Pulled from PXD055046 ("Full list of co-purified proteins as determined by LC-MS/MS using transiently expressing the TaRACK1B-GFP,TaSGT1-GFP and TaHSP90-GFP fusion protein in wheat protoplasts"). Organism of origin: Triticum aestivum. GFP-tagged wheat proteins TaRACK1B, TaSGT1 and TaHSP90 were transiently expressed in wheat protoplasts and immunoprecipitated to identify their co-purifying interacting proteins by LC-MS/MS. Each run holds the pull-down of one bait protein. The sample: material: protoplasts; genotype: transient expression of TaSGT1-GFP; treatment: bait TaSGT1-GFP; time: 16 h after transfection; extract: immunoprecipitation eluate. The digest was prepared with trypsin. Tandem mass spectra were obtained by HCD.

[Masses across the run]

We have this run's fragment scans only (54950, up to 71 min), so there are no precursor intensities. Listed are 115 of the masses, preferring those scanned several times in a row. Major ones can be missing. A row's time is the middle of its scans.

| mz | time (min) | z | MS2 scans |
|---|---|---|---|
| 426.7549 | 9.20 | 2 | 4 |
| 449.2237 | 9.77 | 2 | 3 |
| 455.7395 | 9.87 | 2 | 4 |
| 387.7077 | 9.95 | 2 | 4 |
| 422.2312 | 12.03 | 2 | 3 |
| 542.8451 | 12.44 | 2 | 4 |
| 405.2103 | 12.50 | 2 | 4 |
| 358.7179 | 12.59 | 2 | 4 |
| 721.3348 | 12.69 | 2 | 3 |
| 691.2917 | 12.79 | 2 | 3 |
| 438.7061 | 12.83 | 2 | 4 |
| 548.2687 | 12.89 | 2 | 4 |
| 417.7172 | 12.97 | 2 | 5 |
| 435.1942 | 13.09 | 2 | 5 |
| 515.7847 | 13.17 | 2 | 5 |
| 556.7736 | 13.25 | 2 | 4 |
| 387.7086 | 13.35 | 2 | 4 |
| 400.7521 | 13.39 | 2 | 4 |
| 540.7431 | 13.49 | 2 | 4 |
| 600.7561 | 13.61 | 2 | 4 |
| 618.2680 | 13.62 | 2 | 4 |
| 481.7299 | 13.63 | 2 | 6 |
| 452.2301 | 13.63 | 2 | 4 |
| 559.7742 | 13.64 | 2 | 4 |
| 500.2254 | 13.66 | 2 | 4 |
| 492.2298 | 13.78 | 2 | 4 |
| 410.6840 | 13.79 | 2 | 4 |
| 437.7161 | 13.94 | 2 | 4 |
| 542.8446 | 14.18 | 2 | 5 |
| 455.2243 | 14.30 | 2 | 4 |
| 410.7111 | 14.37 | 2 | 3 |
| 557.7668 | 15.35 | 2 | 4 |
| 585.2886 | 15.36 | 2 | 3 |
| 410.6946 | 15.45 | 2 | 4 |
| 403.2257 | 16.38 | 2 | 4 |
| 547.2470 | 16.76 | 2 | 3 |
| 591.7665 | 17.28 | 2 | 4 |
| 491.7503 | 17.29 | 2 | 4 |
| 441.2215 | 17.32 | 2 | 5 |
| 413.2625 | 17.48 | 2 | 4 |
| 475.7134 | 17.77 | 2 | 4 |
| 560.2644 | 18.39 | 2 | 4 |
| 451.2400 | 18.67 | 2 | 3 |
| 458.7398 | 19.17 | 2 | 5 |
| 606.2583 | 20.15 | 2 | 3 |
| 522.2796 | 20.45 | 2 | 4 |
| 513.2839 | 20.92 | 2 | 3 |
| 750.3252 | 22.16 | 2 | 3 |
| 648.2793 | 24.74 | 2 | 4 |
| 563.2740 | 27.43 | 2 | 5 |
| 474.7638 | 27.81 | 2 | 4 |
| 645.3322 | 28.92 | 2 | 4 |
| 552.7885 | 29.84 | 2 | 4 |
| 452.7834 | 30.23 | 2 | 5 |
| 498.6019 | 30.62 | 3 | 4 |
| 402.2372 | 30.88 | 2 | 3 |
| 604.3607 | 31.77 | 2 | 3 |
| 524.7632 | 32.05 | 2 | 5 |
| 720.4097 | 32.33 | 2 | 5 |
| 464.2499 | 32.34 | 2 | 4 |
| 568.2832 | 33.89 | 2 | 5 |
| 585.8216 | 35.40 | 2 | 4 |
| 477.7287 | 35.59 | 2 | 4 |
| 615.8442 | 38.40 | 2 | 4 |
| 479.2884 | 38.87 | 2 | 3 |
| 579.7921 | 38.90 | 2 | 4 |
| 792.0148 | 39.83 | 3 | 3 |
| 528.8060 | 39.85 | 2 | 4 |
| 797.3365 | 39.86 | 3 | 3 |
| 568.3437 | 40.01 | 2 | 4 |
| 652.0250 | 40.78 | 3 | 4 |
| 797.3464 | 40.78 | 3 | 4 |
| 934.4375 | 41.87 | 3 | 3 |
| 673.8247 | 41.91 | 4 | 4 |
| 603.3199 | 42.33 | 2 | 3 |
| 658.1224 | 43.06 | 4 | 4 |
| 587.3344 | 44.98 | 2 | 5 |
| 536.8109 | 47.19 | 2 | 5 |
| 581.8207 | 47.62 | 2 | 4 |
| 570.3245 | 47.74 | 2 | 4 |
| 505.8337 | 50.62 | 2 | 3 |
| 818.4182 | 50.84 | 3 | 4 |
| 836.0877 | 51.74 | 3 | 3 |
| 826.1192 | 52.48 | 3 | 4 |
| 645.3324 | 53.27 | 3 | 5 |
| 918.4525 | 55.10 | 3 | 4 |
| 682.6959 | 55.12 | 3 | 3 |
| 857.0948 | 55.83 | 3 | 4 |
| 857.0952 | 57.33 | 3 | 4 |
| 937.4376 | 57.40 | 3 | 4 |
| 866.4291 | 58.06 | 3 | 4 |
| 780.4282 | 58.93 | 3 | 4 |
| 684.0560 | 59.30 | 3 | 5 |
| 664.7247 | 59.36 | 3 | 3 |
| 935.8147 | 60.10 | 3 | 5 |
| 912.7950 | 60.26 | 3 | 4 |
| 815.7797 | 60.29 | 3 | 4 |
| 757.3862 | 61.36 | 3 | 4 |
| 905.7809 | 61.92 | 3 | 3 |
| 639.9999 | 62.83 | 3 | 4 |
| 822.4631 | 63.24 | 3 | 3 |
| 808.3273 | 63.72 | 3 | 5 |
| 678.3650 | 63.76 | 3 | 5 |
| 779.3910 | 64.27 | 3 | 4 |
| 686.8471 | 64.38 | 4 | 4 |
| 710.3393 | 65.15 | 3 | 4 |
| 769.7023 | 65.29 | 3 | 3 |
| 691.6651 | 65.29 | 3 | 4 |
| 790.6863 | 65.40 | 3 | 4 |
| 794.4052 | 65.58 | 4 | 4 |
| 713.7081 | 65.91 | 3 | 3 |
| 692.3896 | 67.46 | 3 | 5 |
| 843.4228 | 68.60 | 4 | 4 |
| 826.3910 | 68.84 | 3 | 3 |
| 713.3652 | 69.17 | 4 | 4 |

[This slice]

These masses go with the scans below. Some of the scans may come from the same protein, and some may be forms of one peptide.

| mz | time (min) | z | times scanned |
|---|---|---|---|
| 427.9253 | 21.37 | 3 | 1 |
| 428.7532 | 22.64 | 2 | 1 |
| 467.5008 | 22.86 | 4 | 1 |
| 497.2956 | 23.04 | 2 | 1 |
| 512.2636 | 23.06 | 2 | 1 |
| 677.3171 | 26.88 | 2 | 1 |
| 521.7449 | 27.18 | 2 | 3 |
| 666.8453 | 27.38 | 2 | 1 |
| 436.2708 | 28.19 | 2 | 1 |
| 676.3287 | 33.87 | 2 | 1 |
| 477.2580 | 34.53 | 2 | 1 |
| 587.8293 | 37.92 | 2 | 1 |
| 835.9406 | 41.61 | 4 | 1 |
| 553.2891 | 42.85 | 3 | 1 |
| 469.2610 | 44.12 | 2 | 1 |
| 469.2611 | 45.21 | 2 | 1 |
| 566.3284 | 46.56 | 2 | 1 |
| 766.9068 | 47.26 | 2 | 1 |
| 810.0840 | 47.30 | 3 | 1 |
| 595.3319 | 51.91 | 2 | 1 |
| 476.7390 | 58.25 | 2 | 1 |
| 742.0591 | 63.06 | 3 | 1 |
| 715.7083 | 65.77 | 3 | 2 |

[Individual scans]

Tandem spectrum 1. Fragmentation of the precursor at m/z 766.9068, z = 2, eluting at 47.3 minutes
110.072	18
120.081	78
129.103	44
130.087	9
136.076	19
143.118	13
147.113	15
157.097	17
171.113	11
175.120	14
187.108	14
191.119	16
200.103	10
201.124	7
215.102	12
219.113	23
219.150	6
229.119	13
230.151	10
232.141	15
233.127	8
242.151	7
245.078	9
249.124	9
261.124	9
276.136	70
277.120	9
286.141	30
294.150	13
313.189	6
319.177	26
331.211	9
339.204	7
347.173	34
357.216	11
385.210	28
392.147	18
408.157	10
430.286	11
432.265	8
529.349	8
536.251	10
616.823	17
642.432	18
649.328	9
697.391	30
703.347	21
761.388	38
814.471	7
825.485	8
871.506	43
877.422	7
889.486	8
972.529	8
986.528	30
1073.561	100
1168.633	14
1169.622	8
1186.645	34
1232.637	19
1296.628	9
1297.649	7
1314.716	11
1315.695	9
Match: FAGAISDGGDIVVVGR - 99%
Source protein: D-3-phosphoglycerate dehydrogenase (CFC21_011948, A0A9R1IWQ8)
Annotation: 120.08 = imm. F; 129.10 = internal VG-28; 157.10 = internal VG; 175.12 = y1; 191.12 = a2; 200.10 = internal AGA; 201.12 = internal IS; 219.11 = b2; 229.12 = internal DI; 232.14 = y2; 242.15 = internal GAI; 276.14 = b3; 286.14 = internal GDI; 313.19 = internal AGAI; 319.18 = a4; 331.21 = y3; 347.17 = b4; 385.21 = internal GDIV; 529.35 = y5; 642.43 = y6; 871.51 = y9; 986.53 = y10; 1073.56 = y11; 1168.63 = y12-18; 1169.62 = y12-17; 1186.65 = y12; 1314.72 = y14

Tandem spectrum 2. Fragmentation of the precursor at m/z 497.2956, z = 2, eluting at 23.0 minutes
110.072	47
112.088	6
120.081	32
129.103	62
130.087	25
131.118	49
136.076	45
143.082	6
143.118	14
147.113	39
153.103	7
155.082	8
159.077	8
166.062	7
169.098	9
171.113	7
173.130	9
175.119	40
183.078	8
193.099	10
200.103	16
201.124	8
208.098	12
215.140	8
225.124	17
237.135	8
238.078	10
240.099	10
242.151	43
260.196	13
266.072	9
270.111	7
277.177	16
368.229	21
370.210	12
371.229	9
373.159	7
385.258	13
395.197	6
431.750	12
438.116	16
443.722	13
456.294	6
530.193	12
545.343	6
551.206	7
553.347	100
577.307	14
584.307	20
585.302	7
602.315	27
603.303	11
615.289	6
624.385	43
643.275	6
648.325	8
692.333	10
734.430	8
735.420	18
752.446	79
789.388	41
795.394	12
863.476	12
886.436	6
Match: LQQAPAPLR - 99%
Source protein: DNA/RNA-binding protein Alba-like domain-containing protein (A0A3B6HVI1)
Annotation: 112.09 = imm. R-17; 175.12 = y1; 225.12 = b2-17; 242.15 = b2; 277.18 = y5(2+); 368.23 = y3-17; 370.21 = b3; 385.26 = y3; 456.29 = y4; 553.35 = y5; 624.39 = y6; 735.42 = y7-17; 752.45 = y7; 863.48 = y8-17
Likely also present: KTVEGSPPDGMELK/3 at m/z 496.58, with 147.11 = y1; 260.20 = y2; 577.31 = y5; 602.32 = b6; 692.33 = y6; 789.39 = y7; 886.44 = y8

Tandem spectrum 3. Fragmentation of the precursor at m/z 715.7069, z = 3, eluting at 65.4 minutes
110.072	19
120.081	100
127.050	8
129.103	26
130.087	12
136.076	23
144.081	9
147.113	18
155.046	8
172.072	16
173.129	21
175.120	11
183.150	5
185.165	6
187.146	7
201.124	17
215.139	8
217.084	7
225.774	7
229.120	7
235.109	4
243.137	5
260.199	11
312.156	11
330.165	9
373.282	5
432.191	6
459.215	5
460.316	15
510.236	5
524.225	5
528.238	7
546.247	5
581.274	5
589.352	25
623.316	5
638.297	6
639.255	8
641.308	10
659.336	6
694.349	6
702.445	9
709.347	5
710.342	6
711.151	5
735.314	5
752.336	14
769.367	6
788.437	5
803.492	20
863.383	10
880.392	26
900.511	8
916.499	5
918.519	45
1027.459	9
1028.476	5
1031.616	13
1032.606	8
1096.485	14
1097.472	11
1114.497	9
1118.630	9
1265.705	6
Match: GNAGSHDLQFSIDTLESLIK - 90%
Source protein: Phosphoribulokinase/uridine kinase domain-containing protein (LOC123070552, A0A9R1FK29)
Annotation: 110.07 = imm. H; 120.08 = imm. F; 129.10 = y1-18; 130.09 = y1-17; 147.11 = y1; 155.05 = b2-17; 172.07 = b2; 173.13 = internal SI-28; 187.15 = y3(2+); 201.12 = internal SI; 215.14 = internal TL; 217.08 = internal DT; 229.12 = internal DL; 235.11 = internal FS; 243.14 = internal LE; 260.20 = y2; 312.16 = internal IDT-18; 330.17 = internal IDT; 373.28 = y3; 432.19 = b9-17(2+); 460.32 = y4; 524.23 = b6; 589.35 = y5; 639.26 = b7; 702.45 = y6; 735.31 = b8-17; 752.34 = b8; 803.49 = y7; 863.38 = b9-17; 880.39 = b9; 900.51 = y8-18; 918.52 = y8; 1027.46 = b10; 1031.62 = y9; 1096.49 = b11-18; 1097.47 = b11-17; 1114.50 = b11; 1118.63 = y10; 1265.71 = y11

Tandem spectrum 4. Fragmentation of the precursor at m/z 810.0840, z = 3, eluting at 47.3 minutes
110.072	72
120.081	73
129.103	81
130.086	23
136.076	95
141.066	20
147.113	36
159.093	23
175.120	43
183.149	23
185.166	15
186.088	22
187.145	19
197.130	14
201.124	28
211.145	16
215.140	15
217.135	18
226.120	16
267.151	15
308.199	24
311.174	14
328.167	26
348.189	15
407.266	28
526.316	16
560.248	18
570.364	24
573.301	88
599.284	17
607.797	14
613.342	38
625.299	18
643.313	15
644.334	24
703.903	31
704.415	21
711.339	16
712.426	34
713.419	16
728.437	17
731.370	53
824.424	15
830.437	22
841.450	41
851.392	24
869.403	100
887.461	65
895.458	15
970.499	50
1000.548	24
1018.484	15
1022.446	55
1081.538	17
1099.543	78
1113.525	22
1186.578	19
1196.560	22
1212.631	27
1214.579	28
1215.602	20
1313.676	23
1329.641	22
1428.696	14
Match: SKYNDGDEIPPLVIGVSAPQGSGK - 90%
Source protein: Phosphoribulokinase/uridine kinase domain-containing protein (LOC123070552, A0A9R1FK29)
Annotation: 129.10 = y1-18; 130.09 = y1-17; 136.08 = imm. Y; 147.11 = y1; 308.20 = internal IPP; 348.19 = y4; 407.27 = internal PPLV; 560.25 = b10(2+); 573.30 = y6; 644.33 = y7; 703.90 = y15(2+); 731.37 = y8; 830.44 = y9; 887.46 = y10; 1000.55 = y11; 1022.45 = b9; 1329.64 = b12; 1428.70 = b13

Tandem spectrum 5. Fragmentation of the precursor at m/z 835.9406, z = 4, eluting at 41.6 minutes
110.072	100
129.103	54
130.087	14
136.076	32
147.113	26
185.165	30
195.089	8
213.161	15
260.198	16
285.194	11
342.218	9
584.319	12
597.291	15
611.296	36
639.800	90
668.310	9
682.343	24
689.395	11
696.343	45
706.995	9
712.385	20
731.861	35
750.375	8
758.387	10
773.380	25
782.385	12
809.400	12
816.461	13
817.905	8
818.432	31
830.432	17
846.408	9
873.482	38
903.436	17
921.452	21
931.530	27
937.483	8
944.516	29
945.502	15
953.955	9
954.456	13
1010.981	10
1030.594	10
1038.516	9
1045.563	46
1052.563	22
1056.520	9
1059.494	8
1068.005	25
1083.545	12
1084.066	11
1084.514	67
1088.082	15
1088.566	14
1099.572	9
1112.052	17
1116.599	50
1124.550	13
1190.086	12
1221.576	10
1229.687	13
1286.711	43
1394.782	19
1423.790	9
Match: LVSFHPAQGTQAGTSEVHVHNLVIEQSLVSR - 90%
Source protein: Sec16 Sec23-binding domain-containing protein (A0A3B6C182)
Annotation: 110.07 = imm. H; 185.17 = a2; 213.16 = b2; 584.32 = b5; 689.40 = y6; 818.43 = y7; 931.53 = y8; 937.48 = b9; 1030.59 = y9; 1052.56 = y19(2+); 1088.08 = y20(2+); 1394.78 = y12
Likely also present: KGVGPGDFYYHGLATAGNTNNLIK/3 at m/z 836.42, with 147.11 = y1; 260.20 = y2; 285.19 = b3; 758.39 = b8; 816.46 = y7; 873.48 = y8; 921.45 = b9; 944.52 = y9; 1045.56 = y10; 1084.51 = b10; 1116.60 = y11; 1221.58 = b11; 1229.69 = y12; 1286.71 = y13

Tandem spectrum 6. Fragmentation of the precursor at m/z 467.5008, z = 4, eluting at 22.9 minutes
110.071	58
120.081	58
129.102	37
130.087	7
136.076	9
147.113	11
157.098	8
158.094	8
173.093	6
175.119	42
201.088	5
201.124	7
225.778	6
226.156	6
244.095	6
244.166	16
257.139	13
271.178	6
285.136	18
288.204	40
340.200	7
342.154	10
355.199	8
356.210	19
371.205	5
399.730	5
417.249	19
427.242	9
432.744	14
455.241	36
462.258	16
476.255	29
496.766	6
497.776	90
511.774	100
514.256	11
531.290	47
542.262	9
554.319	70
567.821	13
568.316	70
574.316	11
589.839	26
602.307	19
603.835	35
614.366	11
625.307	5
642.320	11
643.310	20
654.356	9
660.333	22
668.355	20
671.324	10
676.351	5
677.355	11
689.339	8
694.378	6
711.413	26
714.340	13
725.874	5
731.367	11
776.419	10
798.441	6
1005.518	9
Match: VERPRPESAIAENEIR selected as M+1 - 99%
Source protein: DNA/RNA-binding protein Alba-like domain-containing protein (A0A3B6HVI1)
Annotation: 158.09 = y1-17; 173.09 = internal AE-28; 175.12 = y1; 201.09 = internal AE; 201.12 = a2; 244.10 = internal EN; 271.18 = y2-17; 288.20 = y2; 417.25 = y3; 432.74 = b7(2+); 476.26 = b8(2+); 511.77 = b9(2+); 531.29 = y4; 568.32 = b10(2+); 603.84 = b11(2+); 642.32 = y5-18; 643.31 = y5-17; 660.33 = y5; 668.36 = b12(2+); 714.34 = y6-17; 731.37 = y6; 1005.52 = b9-17

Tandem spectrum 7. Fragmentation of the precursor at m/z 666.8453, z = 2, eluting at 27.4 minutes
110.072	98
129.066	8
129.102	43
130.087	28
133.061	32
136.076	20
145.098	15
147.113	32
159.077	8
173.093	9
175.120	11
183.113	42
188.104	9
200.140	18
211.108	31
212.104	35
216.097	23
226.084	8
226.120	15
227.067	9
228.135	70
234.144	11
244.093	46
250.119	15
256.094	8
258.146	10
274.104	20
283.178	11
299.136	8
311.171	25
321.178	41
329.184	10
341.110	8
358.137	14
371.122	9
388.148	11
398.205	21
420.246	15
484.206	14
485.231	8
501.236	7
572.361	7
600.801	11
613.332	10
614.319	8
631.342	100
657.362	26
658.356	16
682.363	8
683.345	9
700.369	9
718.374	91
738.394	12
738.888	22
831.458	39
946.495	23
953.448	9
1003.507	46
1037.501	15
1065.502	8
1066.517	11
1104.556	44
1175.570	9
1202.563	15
Match: LNTGDISPNVSSK selected as M+1 - 99%
Source protein: Sec16 Sec23-binding domain-containing protein (A0A3B6C182)
Annotation: 129.10 = y1-18; 130.09 = y1-17; 147.11 = y1; 159.08 = internal TG; 188.10 = internal NT-28; 200.14 = a2; 211.11 = b2-17; 212.10 = internal PN; 216.10 = internal NT; 228.14 = b2; 234.14 = y2; 256.09 = internal TGD-18; 274.10 = internal TGD; 299.14 = internal SPN; 311.17 = b3-18; 321.18 = y3; 329.18 = b3; 388.15 = internal NTGD; 398.21 = internal SPNV; 420.25 = y4; 484.21 = b5-17; 501.24 = b5; 600.80 = y12-18(2+); 613.33 = y6-18; 614.32 = b6; 631.34 = y6; 700.37 = y7-18; 718.37 = y7; 831.46 = y8; 946.50 = y9; 1003.51 = y10; 1104.56 = y11

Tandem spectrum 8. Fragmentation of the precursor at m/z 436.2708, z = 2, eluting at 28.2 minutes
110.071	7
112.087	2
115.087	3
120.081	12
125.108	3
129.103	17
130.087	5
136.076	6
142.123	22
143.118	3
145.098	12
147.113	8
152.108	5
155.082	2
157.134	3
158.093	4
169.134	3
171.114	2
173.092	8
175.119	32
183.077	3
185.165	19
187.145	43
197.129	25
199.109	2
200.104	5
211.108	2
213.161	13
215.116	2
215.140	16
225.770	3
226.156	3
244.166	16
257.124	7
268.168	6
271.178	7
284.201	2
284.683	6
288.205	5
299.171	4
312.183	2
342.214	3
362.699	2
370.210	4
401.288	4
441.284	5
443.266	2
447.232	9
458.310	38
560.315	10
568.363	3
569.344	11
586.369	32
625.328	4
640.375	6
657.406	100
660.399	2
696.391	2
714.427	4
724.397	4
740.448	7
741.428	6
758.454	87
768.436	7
Match: ITAQGLIR - 99%
Source protein: DNA/RNA-binding protein Alba-like domain-containing protein (A0A3B6HVI1)
Annotation: 112.09 = imm. R-17; 143.12 = internal GL-28; 145.10 = internal TA-28; 155.08 = internal TA-18; 158.09 = y1-17; 171.11 = internal GL; 173.09 = internal TA; 175.12 = y1; 187.15 = a2; 197.13 = b2-18; 200.10 = internal AQ; 215.14 = b2; 257.12 = internal AQG; 268.17 = b3-18; 271.18 = y2-17; 288.21 = y2; 299.17 = internal QGL; 370.21 = internal AQGL; 401.29 = y3; 441.28 = y4-17; 458.31 = y4; 569.34 = y5-17; 586.37 = y5; 640.38 = y6-17; 657.41 = y6; 740.45 = y7-18; 741.43 = y7-17; 758.45 = y7

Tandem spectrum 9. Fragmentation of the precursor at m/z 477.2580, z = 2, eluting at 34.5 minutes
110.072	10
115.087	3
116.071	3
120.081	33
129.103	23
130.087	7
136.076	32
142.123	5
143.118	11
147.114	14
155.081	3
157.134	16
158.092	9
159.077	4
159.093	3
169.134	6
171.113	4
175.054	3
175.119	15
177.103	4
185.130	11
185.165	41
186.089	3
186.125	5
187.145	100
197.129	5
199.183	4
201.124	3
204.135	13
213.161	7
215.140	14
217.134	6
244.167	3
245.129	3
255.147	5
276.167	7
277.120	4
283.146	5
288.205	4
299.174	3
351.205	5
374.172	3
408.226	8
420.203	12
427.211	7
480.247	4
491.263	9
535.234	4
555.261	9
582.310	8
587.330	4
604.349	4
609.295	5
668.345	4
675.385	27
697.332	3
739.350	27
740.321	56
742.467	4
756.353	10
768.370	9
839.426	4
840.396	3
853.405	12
Match: TLAIM(+15.99)GFGK - 65% / TIAIM(+15.99)GFGK - 30%
I/L variants: identical fragment masses.
Source protein: D-3-phosphoglycerate dehydrogenase (CFC21_011948, A0A9R1IWQ8)
Annotation (first sequence): 120.08 = imm. F; 129.10 = y1-18; 130.09 = y1-17; 147.11 = y1; 186.13 = y2-18; 187.15 = a2; 197.13 = b2-18; 204.14 = y2; 215.14 = b2; 351.21 = y3; 408.23 = y4; 491.26 = y5-64; 555.26 = y5; 604.35 = y6-64; 668.35 = y6; 675.39 = y7-64

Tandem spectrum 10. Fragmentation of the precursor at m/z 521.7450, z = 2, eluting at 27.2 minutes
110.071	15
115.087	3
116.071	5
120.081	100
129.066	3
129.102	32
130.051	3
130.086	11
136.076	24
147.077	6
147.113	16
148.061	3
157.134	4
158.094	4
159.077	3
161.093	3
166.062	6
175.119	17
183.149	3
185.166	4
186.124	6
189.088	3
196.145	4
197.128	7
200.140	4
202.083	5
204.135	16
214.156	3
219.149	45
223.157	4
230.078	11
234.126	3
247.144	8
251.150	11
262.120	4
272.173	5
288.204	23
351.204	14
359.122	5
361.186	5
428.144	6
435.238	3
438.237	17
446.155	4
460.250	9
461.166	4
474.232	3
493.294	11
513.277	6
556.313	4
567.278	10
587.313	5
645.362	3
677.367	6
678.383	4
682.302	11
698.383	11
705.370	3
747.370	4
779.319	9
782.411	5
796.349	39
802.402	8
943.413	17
Match: VFNDESFGK - 99%
Source protein: D-3-phosphoglycerate dehydrogenase (CFC21_011948, A0A9R1IWQ8)
Annotation: 120.08 = imm. F; 129.10 = y1-18; 130.09 = y1-17; 147.11 = y1; 186.12 = y2-18; 202.08 = internal ND-28; 204.14 = y2; 219.15 = a2; 230.08 = internal ND; 234.13 = internal FN-28; 247.14 = b2; 262.12 = internal FN; 351.20 = y3; 359.12 = internal NDE; 361.19 = b3; 438.24 = y4; 446.16 = internal NDES; 567.28 = y5; 682.30 = y6; 779.32 = y7-17; 796.35 = y7; 943.41 = y8

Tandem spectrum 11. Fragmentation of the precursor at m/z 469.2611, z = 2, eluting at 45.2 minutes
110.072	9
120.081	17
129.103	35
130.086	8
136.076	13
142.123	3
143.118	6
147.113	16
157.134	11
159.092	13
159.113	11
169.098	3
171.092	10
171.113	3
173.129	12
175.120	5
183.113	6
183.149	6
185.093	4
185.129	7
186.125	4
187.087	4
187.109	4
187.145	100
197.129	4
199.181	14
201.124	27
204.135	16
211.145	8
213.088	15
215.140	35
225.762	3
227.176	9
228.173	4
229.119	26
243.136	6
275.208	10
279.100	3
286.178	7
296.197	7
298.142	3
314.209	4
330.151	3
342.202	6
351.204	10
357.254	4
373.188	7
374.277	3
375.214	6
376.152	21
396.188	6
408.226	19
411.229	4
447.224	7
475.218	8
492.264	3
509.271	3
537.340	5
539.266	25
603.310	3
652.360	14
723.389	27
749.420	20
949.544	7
Match: TLAIMGFGK - 65% / TIAIMGFGK - 30%
I/L variants: identical fragment masses.
Source protein: D-3-phosphoglycerate dehydrogenase (CFC21_011948, A0A9R1IWQ8)
Annotation (first sequence): 120.08 = imm. F; 129.10 = y1-18; 130.09 = y1-17; 147.11 = y1; 157.13 = internal LA-28; 185.13 = internal LA; 186.13 = y2-18; 187.11 = y2-17; 187.15 = a2; 197.13 = b2-18; 204.14 = y2; 215.14 = b2; 286.18 = b3; 351.20 = y3; 408.23 = y4; 539.27 = y5; 723.39 = y7
Likely also present: VELLSIPDYVKK/3 at m/z 468.61, with 229.12 = b2; 275.21 = y2; 342.20 = b3; 374.28 = y3; 537.34 = y4; 749.42 = y6; 949.54 = y8

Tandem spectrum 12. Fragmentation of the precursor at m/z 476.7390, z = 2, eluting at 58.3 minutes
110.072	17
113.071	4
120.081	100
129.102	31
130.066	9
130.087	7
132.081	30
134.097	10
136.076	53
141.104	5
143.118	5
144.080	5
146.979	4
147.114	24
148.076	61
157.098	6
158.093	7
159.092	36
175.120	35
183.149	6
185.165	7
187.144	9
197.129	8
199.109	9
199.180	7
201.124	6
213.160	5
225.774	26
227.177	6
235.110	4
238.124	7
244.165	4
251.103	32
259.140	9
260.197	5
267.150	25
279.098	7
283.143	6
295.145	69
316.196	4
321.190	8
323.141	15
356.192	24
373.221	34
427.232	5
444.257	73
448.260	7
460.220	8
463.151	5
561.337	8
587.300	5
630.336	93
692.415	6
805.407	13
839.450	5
Match: not identified

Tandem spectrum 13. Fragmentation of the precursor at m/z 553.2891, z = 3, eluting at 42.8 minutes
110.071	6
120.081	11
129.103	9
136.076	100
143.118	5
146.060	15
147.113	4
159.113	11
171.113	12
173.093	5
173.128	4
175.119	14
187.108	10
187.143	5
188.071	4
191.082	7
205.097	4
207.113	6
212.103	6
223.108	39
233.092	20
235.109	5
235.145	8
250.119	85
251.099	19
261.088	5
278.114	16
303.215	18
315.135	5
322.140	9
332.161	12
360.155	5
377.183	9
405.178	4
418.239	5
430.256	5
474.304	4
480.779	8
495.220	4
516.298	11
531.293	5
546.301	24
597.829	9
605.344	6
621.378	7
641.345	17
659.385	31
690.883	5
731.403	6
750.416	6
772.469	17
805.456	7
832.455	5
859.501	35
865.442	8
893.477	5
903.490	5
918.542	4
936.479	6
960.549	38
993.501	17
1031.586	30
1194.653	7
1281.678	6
Match: NYVSYATSLLQDRK - 99%
Source protein: DNA/RNA-binding protein Alba-like domain-containing protein (A0A3B6HVI1)
Annotation: 129.10 = y1-18; 136.08 = imm. Y; 147.11 = y1; 159.11 = internal VS-28; 173.09 = internal AT; 187.11 = internal VS; 207.11 = internal YA-28; 235.11 = internal YA; 250.12 = a2; 261.09 = b2-17; 278.11 = b2; 303.22 = y2; 322.14 = internal SYA; 360.16 = b3-17; 377.18 = b3; 418.24 = y3; 430.26 = y7(2+); 480.78 = y8(2+); 516.30 = y9(2+); 546.30 = y4; 597.83 = y10(2+); 641.35 = y11(2+); 659.39 = y5; 690.88 = y12(2+); 772.47 = y6; 859.50 = y7; 960.55 = y8; 1031.59 = y9; 1194.65 = y10; 1281.68 = y11

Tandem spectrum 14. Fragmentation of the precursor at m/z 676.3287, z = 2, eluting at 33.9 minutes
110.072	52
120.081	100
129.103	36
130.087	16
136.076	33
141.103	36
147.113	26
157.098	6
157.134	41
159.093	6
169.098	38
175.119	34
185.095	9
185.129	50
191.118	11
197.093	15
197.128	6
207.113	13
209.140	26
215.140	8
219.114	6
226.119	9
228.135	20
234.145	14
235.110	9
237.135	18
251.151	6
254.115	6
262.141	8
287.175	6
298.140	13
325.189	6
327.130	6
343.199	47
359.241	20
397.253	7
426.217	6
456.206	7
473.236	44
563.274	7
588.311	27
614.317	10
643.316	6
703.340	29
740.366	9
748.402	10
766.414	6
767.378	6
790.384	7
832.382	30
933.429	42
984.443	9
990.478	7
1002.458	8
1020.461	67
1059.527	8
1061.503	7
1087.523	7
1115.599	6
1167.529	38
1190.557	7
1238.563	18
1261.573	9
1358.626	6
Match: IAFSTEDNDAIR - 99%
Source protein: Sec16 Sec23-binding domain-containing protein (A0A3B6C182)
Annotation: 120.08 = imm. F; 157.13 = a2; 175.12 = y1; 185.13 = b2; 191.12 = internal AF-28; 207.11 = internal FS-28; 219.11 = internal AF; 235.11 = internal FS; 359.24 = y3; 588.31 = y5; 703.34 = y6; 832.38 = y7; 933.43 = y8; 1002.46 = y9-18; 1020.46 = y9; 1167.53 = y10; 1238.56 = y11

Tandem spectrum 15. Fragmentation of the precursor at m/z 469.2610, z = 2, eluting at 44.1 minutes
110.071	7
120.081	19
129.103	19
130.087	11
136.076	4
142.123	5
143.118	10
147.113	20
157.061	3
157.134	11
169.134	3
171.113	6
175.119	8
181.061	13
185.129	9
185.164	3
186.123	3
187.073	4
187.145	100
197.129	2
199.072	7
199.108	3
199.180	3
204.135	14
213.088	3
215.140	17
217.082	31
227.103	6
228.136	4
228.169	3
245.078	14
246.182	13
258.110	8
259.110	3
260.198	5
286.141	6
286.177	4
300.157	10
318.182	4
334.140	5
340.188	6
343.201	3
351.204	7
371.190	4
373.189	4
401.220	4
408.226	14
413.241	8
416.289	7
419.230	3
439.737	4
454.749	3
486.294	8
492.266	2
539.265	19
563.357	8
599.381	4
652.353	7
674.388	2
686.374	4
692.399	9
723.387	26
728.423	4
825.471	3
Match: TLAIMGFGK - 65% / TIAIMGFGK - 30%
I/L variants: identical fragment masses.
Source protein: D-3-phosphoglycerate dehydrogenase (CFC21_011948, A0A9R1IWQ8)
Annotation (first sequence): 120.08 = imm. F; 129.10 = y1-18; 130.09 = y1-17; 147.11 = y1; 157.13 = internal LA-28; 185.13 = internal LA; 186.12 = y2-18; 187.15 = a2; 197.13 = b2-18; 204.14 = y2; 215.14 = b2; 286.18 = b3; 351.20 = y3; 373.19 = internal AIMG; 408.23 = y4; 539.27 = y5; 652.35 = y6; 723.39 = y7

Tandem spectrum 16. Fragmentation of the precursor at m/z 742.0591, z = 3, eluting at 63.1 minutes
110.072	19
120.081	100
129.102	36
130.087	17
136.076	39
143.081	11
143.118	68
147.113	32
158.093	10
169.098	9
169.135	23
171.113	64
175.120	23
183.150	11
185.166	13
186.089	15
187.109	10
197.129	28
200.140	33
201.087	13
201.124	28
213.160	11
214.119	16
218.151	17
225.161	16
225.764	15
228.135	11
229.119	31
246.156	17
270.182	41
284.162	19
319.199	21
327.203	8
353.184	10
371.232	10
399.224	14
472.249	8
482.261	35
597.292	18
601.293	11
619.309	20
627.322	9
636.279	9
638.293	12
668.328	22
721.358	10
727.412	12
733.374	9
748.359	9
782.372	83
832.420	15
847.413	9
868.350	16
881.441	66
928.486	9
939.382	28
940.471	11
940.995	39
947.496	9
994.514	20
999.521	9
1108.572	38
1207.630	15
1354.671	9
Match: GIVEPVSSTFVNLVNADYTAK - 90%
Source protein: D-3-phosphoglycerate dehydrogenase (CFC21_011948, A0A9R1IWQ8)
Annotation: 120.08 = imm. F; 129.10 = y1-18; 130.09 = y1-17; 136.08 = imm. Y; 143.12 = a2; 147.11 = y1; 158.09 = internal NA-28; 169.10 = internal VS-18; 169.14 = internal PV-28; 171.11 = b2; 185.17 = internal IV-28; 186.09 = internal NA; 187.11 = internal VS; 197.13 = internal PV; 200.14 = y2-18; 201.12 = y2-17; 213.16 = internal IV; 214.12 = internal VN; 218.15 = y2; 228.14 = internal NL; 229.12 = internal VE; 270.18 = b3; 284.16 = internal PVS; 319.20 = y3; 327.20 = internal VNL; 371.23 = a4; 399.22 = b4; 482.26 = y4; 597.29 = y5; 619.31 = internal PVSSTF; 668.33 = y6; 782.37 = y7; 881.44 = y8; 994.51 = y9; 999.52 = b10-18; 1108.57 = y10; 1207.63 = y11

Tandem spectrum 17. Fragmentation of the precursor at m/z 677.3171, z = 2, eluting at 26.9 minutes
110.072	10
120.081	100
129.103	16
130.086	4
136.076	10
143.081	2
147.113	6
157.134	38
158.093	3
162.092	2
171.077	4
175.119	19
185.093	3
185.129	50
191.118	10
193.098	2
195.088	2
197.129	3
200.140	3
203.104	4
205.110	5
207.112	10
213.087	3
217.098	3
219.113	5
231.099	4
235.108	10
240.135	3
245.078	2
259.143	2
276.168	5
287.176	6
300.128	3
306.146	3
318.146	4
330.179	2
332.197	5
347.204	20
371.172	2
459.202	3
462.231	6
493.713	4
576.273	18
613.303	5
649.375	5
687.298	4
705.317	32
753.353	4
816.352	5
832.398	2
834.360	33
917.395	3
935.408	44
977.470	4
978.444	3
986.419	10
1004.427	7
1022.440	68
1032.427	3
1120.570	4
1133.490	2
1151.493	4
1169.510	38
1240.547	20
Match: IAFSTEENDATR - 99%
Source protein: a variant or close relative of Sec16 Sec23-binding domain-containing protein (A0A3B6C182)
Annotation: 120.08 = imm. F; 157.13 = a2; 158.09 = y1-17; 175.12 = y1; 185.13 = b2; 191.12 = internal AF-28; 203.10 = internal TE-28; 207.11 = internal FS-28; 213.09 = internal TE-18; 217.10 = internal FS-18; 219.11 = internal AF; 231.10 = internal TE; 235.11 = internal FS; 259.14 = y2-17; 276.17 = y2; 306.15 = internal AFS; 330.18 = y3-17; 332.20 = b3; 347.20 = y3; 459.20 = y8-18(2+); 462.23 = y4; 576.27 = y5; 705.32 = y6; 816.35 = y7-18; 834.36 = y7; 917.40 = y8-18; 935.41 = y8; 1004.43 = y9-18; 1022.44 = y9; 1151.49 = y10-18; 1169.51 = y10; 1240.55 = y11

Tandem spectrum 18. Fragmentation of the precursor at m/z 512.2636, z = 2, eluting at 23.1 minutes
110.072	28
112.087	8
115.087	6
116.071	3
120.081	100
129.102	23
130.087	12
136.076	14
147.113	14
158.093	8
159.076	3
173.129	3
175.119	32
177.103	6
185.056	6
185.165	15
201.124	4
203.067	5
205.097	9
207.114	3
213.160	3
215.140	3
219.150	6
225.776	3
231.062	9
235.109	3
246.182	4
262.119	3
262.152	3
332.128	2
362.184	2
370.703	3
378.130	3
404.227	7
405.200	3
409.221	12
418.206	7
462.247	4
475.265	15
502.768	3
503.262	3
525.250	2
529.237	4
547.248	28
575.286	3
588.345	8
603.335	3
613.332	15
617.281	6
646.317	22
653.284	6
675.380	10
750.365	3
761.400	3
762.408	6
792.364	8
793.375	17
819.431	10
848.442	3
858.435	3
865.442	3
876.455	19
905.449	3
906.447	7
Match: FGGSSLASAAR - 99%
Source protein: aspartate kinase (CFC21_080460, A0A9R1I1N3)
Annotation: 112.09 = imm. R-17; 120.08 = imm. F; 158.09 = y1-17; 159.08 = internal AS; 173.13 = internal SL-28; 175.12 = y1; 177.10 = a2; 201.12 = internal SL; 205.10 = b2; 262.12 = b3; 404.23 = y4; 475.27 = y5; 503.26 = p-18(2+); 588.35 = y6; 675.38 = y7; 762.41 = y8; 819.43 = y9; 858.44 = y10-18; 876.46 = y10
Likely also present: DDFVEQDR/2 at m/z 512.22, with 231.06 = b2; 378.13 = b3; 418.21 = y3; 547.25 = y4; 646.32 = y5

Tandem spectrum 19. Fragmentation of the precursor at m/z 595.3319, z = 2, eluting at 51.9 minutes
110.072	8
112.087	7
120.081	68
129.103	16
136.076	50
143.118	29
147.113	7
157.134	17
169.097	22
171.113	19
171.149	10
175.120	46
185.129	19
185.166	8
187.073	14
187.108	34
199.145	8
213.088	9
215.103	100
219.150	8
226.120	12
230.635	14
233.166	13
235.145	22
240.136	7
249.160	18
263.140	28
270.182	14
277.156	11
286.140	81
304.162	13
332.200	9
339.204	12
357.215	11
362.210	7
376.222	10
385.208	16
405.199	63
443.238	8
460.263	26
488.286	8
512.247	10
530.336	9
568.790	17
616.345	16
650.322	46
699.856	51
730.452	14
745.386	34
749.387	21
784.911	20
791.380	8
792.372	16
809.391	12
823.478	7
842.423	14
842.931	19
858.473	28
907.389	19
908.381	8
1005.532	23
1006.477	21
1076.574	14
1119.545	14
Match: LAFLEQLAER - 99%
Source protein: SAP domain-containing protein (CFC21_011176, A0A9R1DM54)
Annotation: 112.09 = imm. R-17; 120.08 = imm. F; 157.13 = a2; 175.12 = y1; 185.13 = b2; 304.16 = y2; 332.20 = b3; 488.29 = y4; 616.35 = y5; 745.39 = y6; 858.47 = y7; 1005.53 = y8; 1076.57 = y9
Likely also present: VDAVVYLVDAYDRER/3 at m/z 594.97, with 215.10 = b2; 286.14 = b3; 385.21 = b4; 460.26 = y3; 809.39 = y6

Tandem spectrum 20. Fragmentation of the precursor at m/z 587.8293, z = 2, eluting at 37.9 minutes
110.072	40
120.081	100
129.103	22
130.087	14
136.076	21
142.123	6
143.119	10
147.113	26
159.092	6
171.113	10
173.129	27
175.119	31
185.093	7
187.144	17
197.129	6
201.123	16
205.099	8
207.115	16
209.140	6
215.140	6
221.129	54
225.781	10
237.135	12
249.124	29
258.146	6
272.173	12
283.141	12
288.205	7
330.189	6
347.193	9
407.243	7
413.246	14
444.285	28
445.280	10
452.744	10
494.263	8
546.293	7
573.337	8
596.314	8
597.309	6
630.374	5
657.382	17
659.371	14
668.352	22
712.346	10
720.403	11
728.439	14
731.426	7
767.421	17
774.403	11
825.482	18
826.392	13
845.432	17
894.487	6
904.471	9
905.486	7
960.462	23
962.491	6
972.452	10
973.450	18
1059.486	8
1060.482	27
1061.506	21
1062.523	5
Match: TFTPANVPSLK - 99%
Source protein: Sec16 Sec23-binding domain-containing protein (A0A3B6C182)
Annotation: 120.08 = imm. F; 129.10 = y1-18; 130.09 = y1-17; 147.11 = y1; 221.13 = a2; 249.12 = b2; 272.17 = y5(2+); 283.14 = internal PAN; 413.25 = y8(2+); 444.29 = y4; 657.38 = y6; 728.44 = y7; 825.48 = y8

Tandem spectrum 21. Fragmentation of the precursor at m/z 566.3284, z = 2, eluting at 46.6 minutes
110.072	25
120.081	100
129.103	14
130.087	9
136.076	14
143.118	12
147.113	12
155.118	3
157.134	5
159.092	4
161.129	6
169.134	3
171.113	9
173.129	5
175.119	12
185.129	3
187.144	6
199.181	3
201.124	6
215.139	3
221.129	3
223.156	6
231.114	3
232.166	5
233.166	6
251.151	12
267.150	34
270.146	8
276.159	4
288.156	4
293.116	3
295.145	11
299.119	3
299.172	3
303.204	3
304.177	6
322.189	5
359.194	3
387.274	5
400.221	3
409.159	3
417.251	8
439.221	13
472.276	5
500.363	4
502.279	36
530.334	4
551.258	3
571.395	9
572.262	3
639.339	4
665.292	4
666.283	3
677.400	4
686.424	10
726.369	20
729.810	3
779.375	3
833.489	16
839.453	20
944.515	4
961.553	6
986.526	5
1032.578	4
Match: VAQFDALIVR - 99%
Source protein: D-3-phosphoglycerate dehydrogenase (CFC21_011948, A0A9R1IWQ8)
Annotation: 120.08 = imm. F; 143.12 = a2; 171.11 = b2; 175.12 = y1; 299.17 = b3; 387.27 = y3; 417.25 = y7(2+); 472.28 = y8-18(2+); 500.36 = y4; 571.40 = y5; 686.42 = y6; 833.49 = y7; 944.52 = y8-17; 961.55 = y8; 1032.58 = y9
Likely also present: FFISSIYEK/2 at m/z 567.30, with 147.11 = y1; 276.16 = y2; 295.15 = b2; 439.22 = y3; 639.34 = y5; 726.37 = y6; 839.45 = y7; 986.53 = y8

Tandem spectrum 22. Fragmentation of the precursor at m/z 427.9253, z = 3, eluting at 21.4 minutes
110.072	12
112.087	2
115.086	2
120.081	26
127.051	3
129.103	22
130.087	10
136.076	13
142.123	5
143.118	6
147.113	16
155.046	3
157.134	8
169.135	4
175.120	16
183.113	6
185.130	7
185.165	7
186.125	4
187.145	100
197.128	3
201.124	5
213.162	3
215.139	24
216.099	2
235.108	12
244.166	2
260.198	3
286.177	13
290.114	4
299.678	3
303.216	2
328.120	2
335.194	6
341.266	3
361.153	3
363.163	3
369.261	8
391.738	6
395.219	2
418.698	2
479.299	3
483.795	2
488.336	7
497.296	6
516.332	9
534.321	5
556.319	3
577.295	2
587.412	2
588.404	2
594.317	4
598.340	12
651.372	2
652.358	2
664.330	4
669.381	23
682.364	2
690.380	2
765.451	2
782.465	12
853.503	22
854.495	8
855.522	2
Match: TITLALATGHKR - 99%
Source protein: Sec16 Sec23-binding domain-containing protein (A0A3B6C182)
Annotation: 110.07 = imm. H; 112.09 = imm. R-17; 157.13 = internal LA-28; 175.12 = y1; 185.13 = internal LA; 187.15 = a2; 197.13 = b2-18; 215.14 = b2; 286.18 = internal TLA; 299.68 = y5(2+); 303.22 = y2; 335.19 = y6(2+); 391.74 = y7(2+); 483.80 = y9(2+); 497.30 = y4; 534.32 = y10(2+); 598.34 = y5; 651.37 = y6-18; 652.36 = y6-17; 669.38 = y6; 782.47 = y7; 853.50 = y8

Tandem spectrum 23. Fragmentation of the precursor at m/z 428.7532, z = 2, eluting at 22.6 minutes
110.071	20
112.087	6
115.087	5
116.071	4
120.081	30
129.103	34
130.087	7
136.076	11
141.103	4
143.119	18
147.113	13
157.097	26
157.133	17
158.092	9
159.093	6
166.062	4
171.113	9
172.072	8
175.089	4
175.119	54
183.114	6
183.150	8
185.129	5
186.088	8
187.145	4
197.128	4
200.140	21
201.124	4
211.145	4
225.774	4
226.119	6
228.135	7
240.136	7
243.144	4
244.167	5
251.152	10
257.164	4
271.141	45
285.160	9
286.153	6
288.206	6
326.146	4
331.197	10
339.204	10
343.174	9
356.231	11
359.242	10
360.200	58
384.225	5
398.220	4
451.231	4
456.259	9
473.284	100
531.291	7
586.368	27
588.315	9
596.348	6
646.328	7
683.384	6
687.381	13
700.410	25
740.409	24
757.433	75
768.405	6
Match: VGNILGQR - 99%
Source protein: D-3-phosphoglycerate dehydrogenase (CFC21_011948, A0A9R1IWQ8)
Annotation: 112.09 = imm. R-17; 129.10 = a2; 143.12 = internal LG-28; 157.10 = b2; 158.09 = y1-17; 171.11 = internal LG; 172.07 = internal GN; 175.12 = y1; 186.09 = internal GQ; 200.14 = internal NI-28; 228.14 = internal NI; 243.14 = a3; 271.14 = b3; 286.15 = y2-17; 343.17 = y3-17; 356.23 = a4; 360.20 = y3; 384.23 = b4; 456.26 = y4-17; 473.28 = y4; 586.37 = y5; 683.38 = y6-17; 700.41 = y6; 740.41 = y7-17; 757.43 = y7

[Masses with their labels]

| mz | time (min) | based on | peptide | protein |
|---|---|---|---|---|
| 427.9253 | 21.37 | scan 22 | TITLALATGHKR | Sec16 Sec23-binding domain-containing protein (A0A3B6C182) |
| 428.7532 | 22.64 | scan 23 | VGNILGQR | D-3-phosphoglycerate dehydrogenase (A0A9R1IWQ8) |
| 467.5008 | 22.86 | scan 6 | VERPRPESAIAENEIR selected as M+1 | DNA/RNA-binding protein Alba-like domain-containing protein (A0A3B6HVI1) |
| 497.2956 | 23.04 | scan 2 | LQQAPAPLR | DNA/RNA-binding protein Alba-like domain-containing protein (A0A3B6HVI1) |
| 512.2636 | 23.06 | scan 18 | FGGSSLASAAR | aspartate kinase (A0A9R1I1N3) |
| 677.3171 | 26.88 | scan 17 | IAFSTEENDATR | a variant or close relative of Sec16 Sec23-binding domain-containing protein (A0A3B6C182) |
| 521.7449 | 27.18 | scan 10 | VFNDESFGK | D-3-phosphoglycerate dehydrogenase (A0A9R1IWQ8) |
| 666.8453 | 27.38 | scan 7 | LNTGDISPNVSSK selected as M+1 | Sec16 Sec23-binding domain-containing protein (A0A3B6C182) |
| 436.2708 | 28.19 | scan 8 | ITAQGLIR | DNA/RNA-binding protein Alba-like domain-containing protein (A0A3B6HVI1) |
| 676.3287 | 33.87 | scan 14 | IAFSTEDNDAIR | Sec16 Sec23-binding domain-containing protein (A0A3B6C182) |
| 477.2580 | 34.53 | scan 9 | TLAIM(+15.99)GFGK (I or L uncertain) | D-3-phosphoglycerate dehydrogenase (A0A9R1IWQ8) |
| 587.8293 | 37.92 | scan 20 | TFTPANVPSLK | Sec16 Sec23-binding domain-containing protein (A0A3B6C182) |
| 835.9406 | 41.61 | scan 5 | LVSFHPAQGTQAGTSEVHVHNLVIEQSLVSR | Sec16 Sec23-binding domain-containing protein (A0A3B6C182) |
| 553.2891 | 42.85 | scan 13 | NYVSYATSLLQDRK | DNA/RNA-binding protein Alba-like domain-containing protein (A0A3B6HVI1) |
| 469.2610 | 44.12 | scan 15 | TLAIMGFGK (I or L uncertain) | D-3-phosphoglycerate dehydrogenase (A0A9R1IWQ8) |
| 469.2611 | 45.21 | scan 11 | TLAIMGFGK (I or L uncertain) | D-3-phosphoglycerate dehydrogenase (A0A9R1IWQ8) |
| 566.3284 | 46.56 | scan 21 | VAQFDALIVR | D-3-phosphoglycerate dehydrogenase (A0A9R1IWQ8) |
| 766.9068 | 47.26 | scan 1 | FAGAISDGGDIVVVGR | D-3-phosphoglycerate dehydrogenase (A0A9R1IWQ8) |
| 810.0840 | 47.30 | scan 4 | SKYNDGDEIPPLVIGVSAPQGSGK | Phosphoribulokinase/uridine kinase domain-containing protein (A0A9R1FK29) |
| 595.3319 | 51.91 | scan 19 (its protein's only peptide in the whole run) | LAFLEQLAER | SAP domain-containing protein (A0A9R1DM54) (rests on one peptide) |
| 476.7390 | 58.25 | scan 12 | unassigned | - |
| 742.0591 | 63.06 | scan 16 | GIVEPVSSTFVNLVNADYTAK | D-3-phosphoglycerate dehydrogenase (A0A9R1IWQ8) |
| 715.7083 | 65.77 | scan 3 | GNAGSHDLQFSIDTLESLIK | Phosphoribulokinase/uridine kinase domain-containing protein (A0A9R1FK29) |

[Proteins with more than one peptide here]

- Scans 1, 9, 10, 11, 15, 16, 21 and 23: 6 peptides of D-3-phosphoglycerate dehydrogenase (CFC21_011948, A0A9R1IWQ8). These scans cover residues 114-123, 217-225, 286-294, 452-472, 508-523 and 562-569 of its 619 residues.
- Scans 2, 6, 8 and 13: 4 peptides of DNA/RNA-binding protein Alba-like domain-containing protein (A0A3B6HVI1). These scans cover residues 7-44 and 139-147 of its 356 residues.
- Scans 3 and 4: 2 peptides of Phosphoribulokinase/uridine kinase domain-containing protein (LOC123070552, A0A9R1FK29). These scans cover residues 159-182 and 232-251 of its 417 residues.
- Scans 5, 7, 14, 17, 20 and 22: 6 peptides of Sec16 Sec23-binding domain-containing protein (A0A3B6C182) or of its close relatives.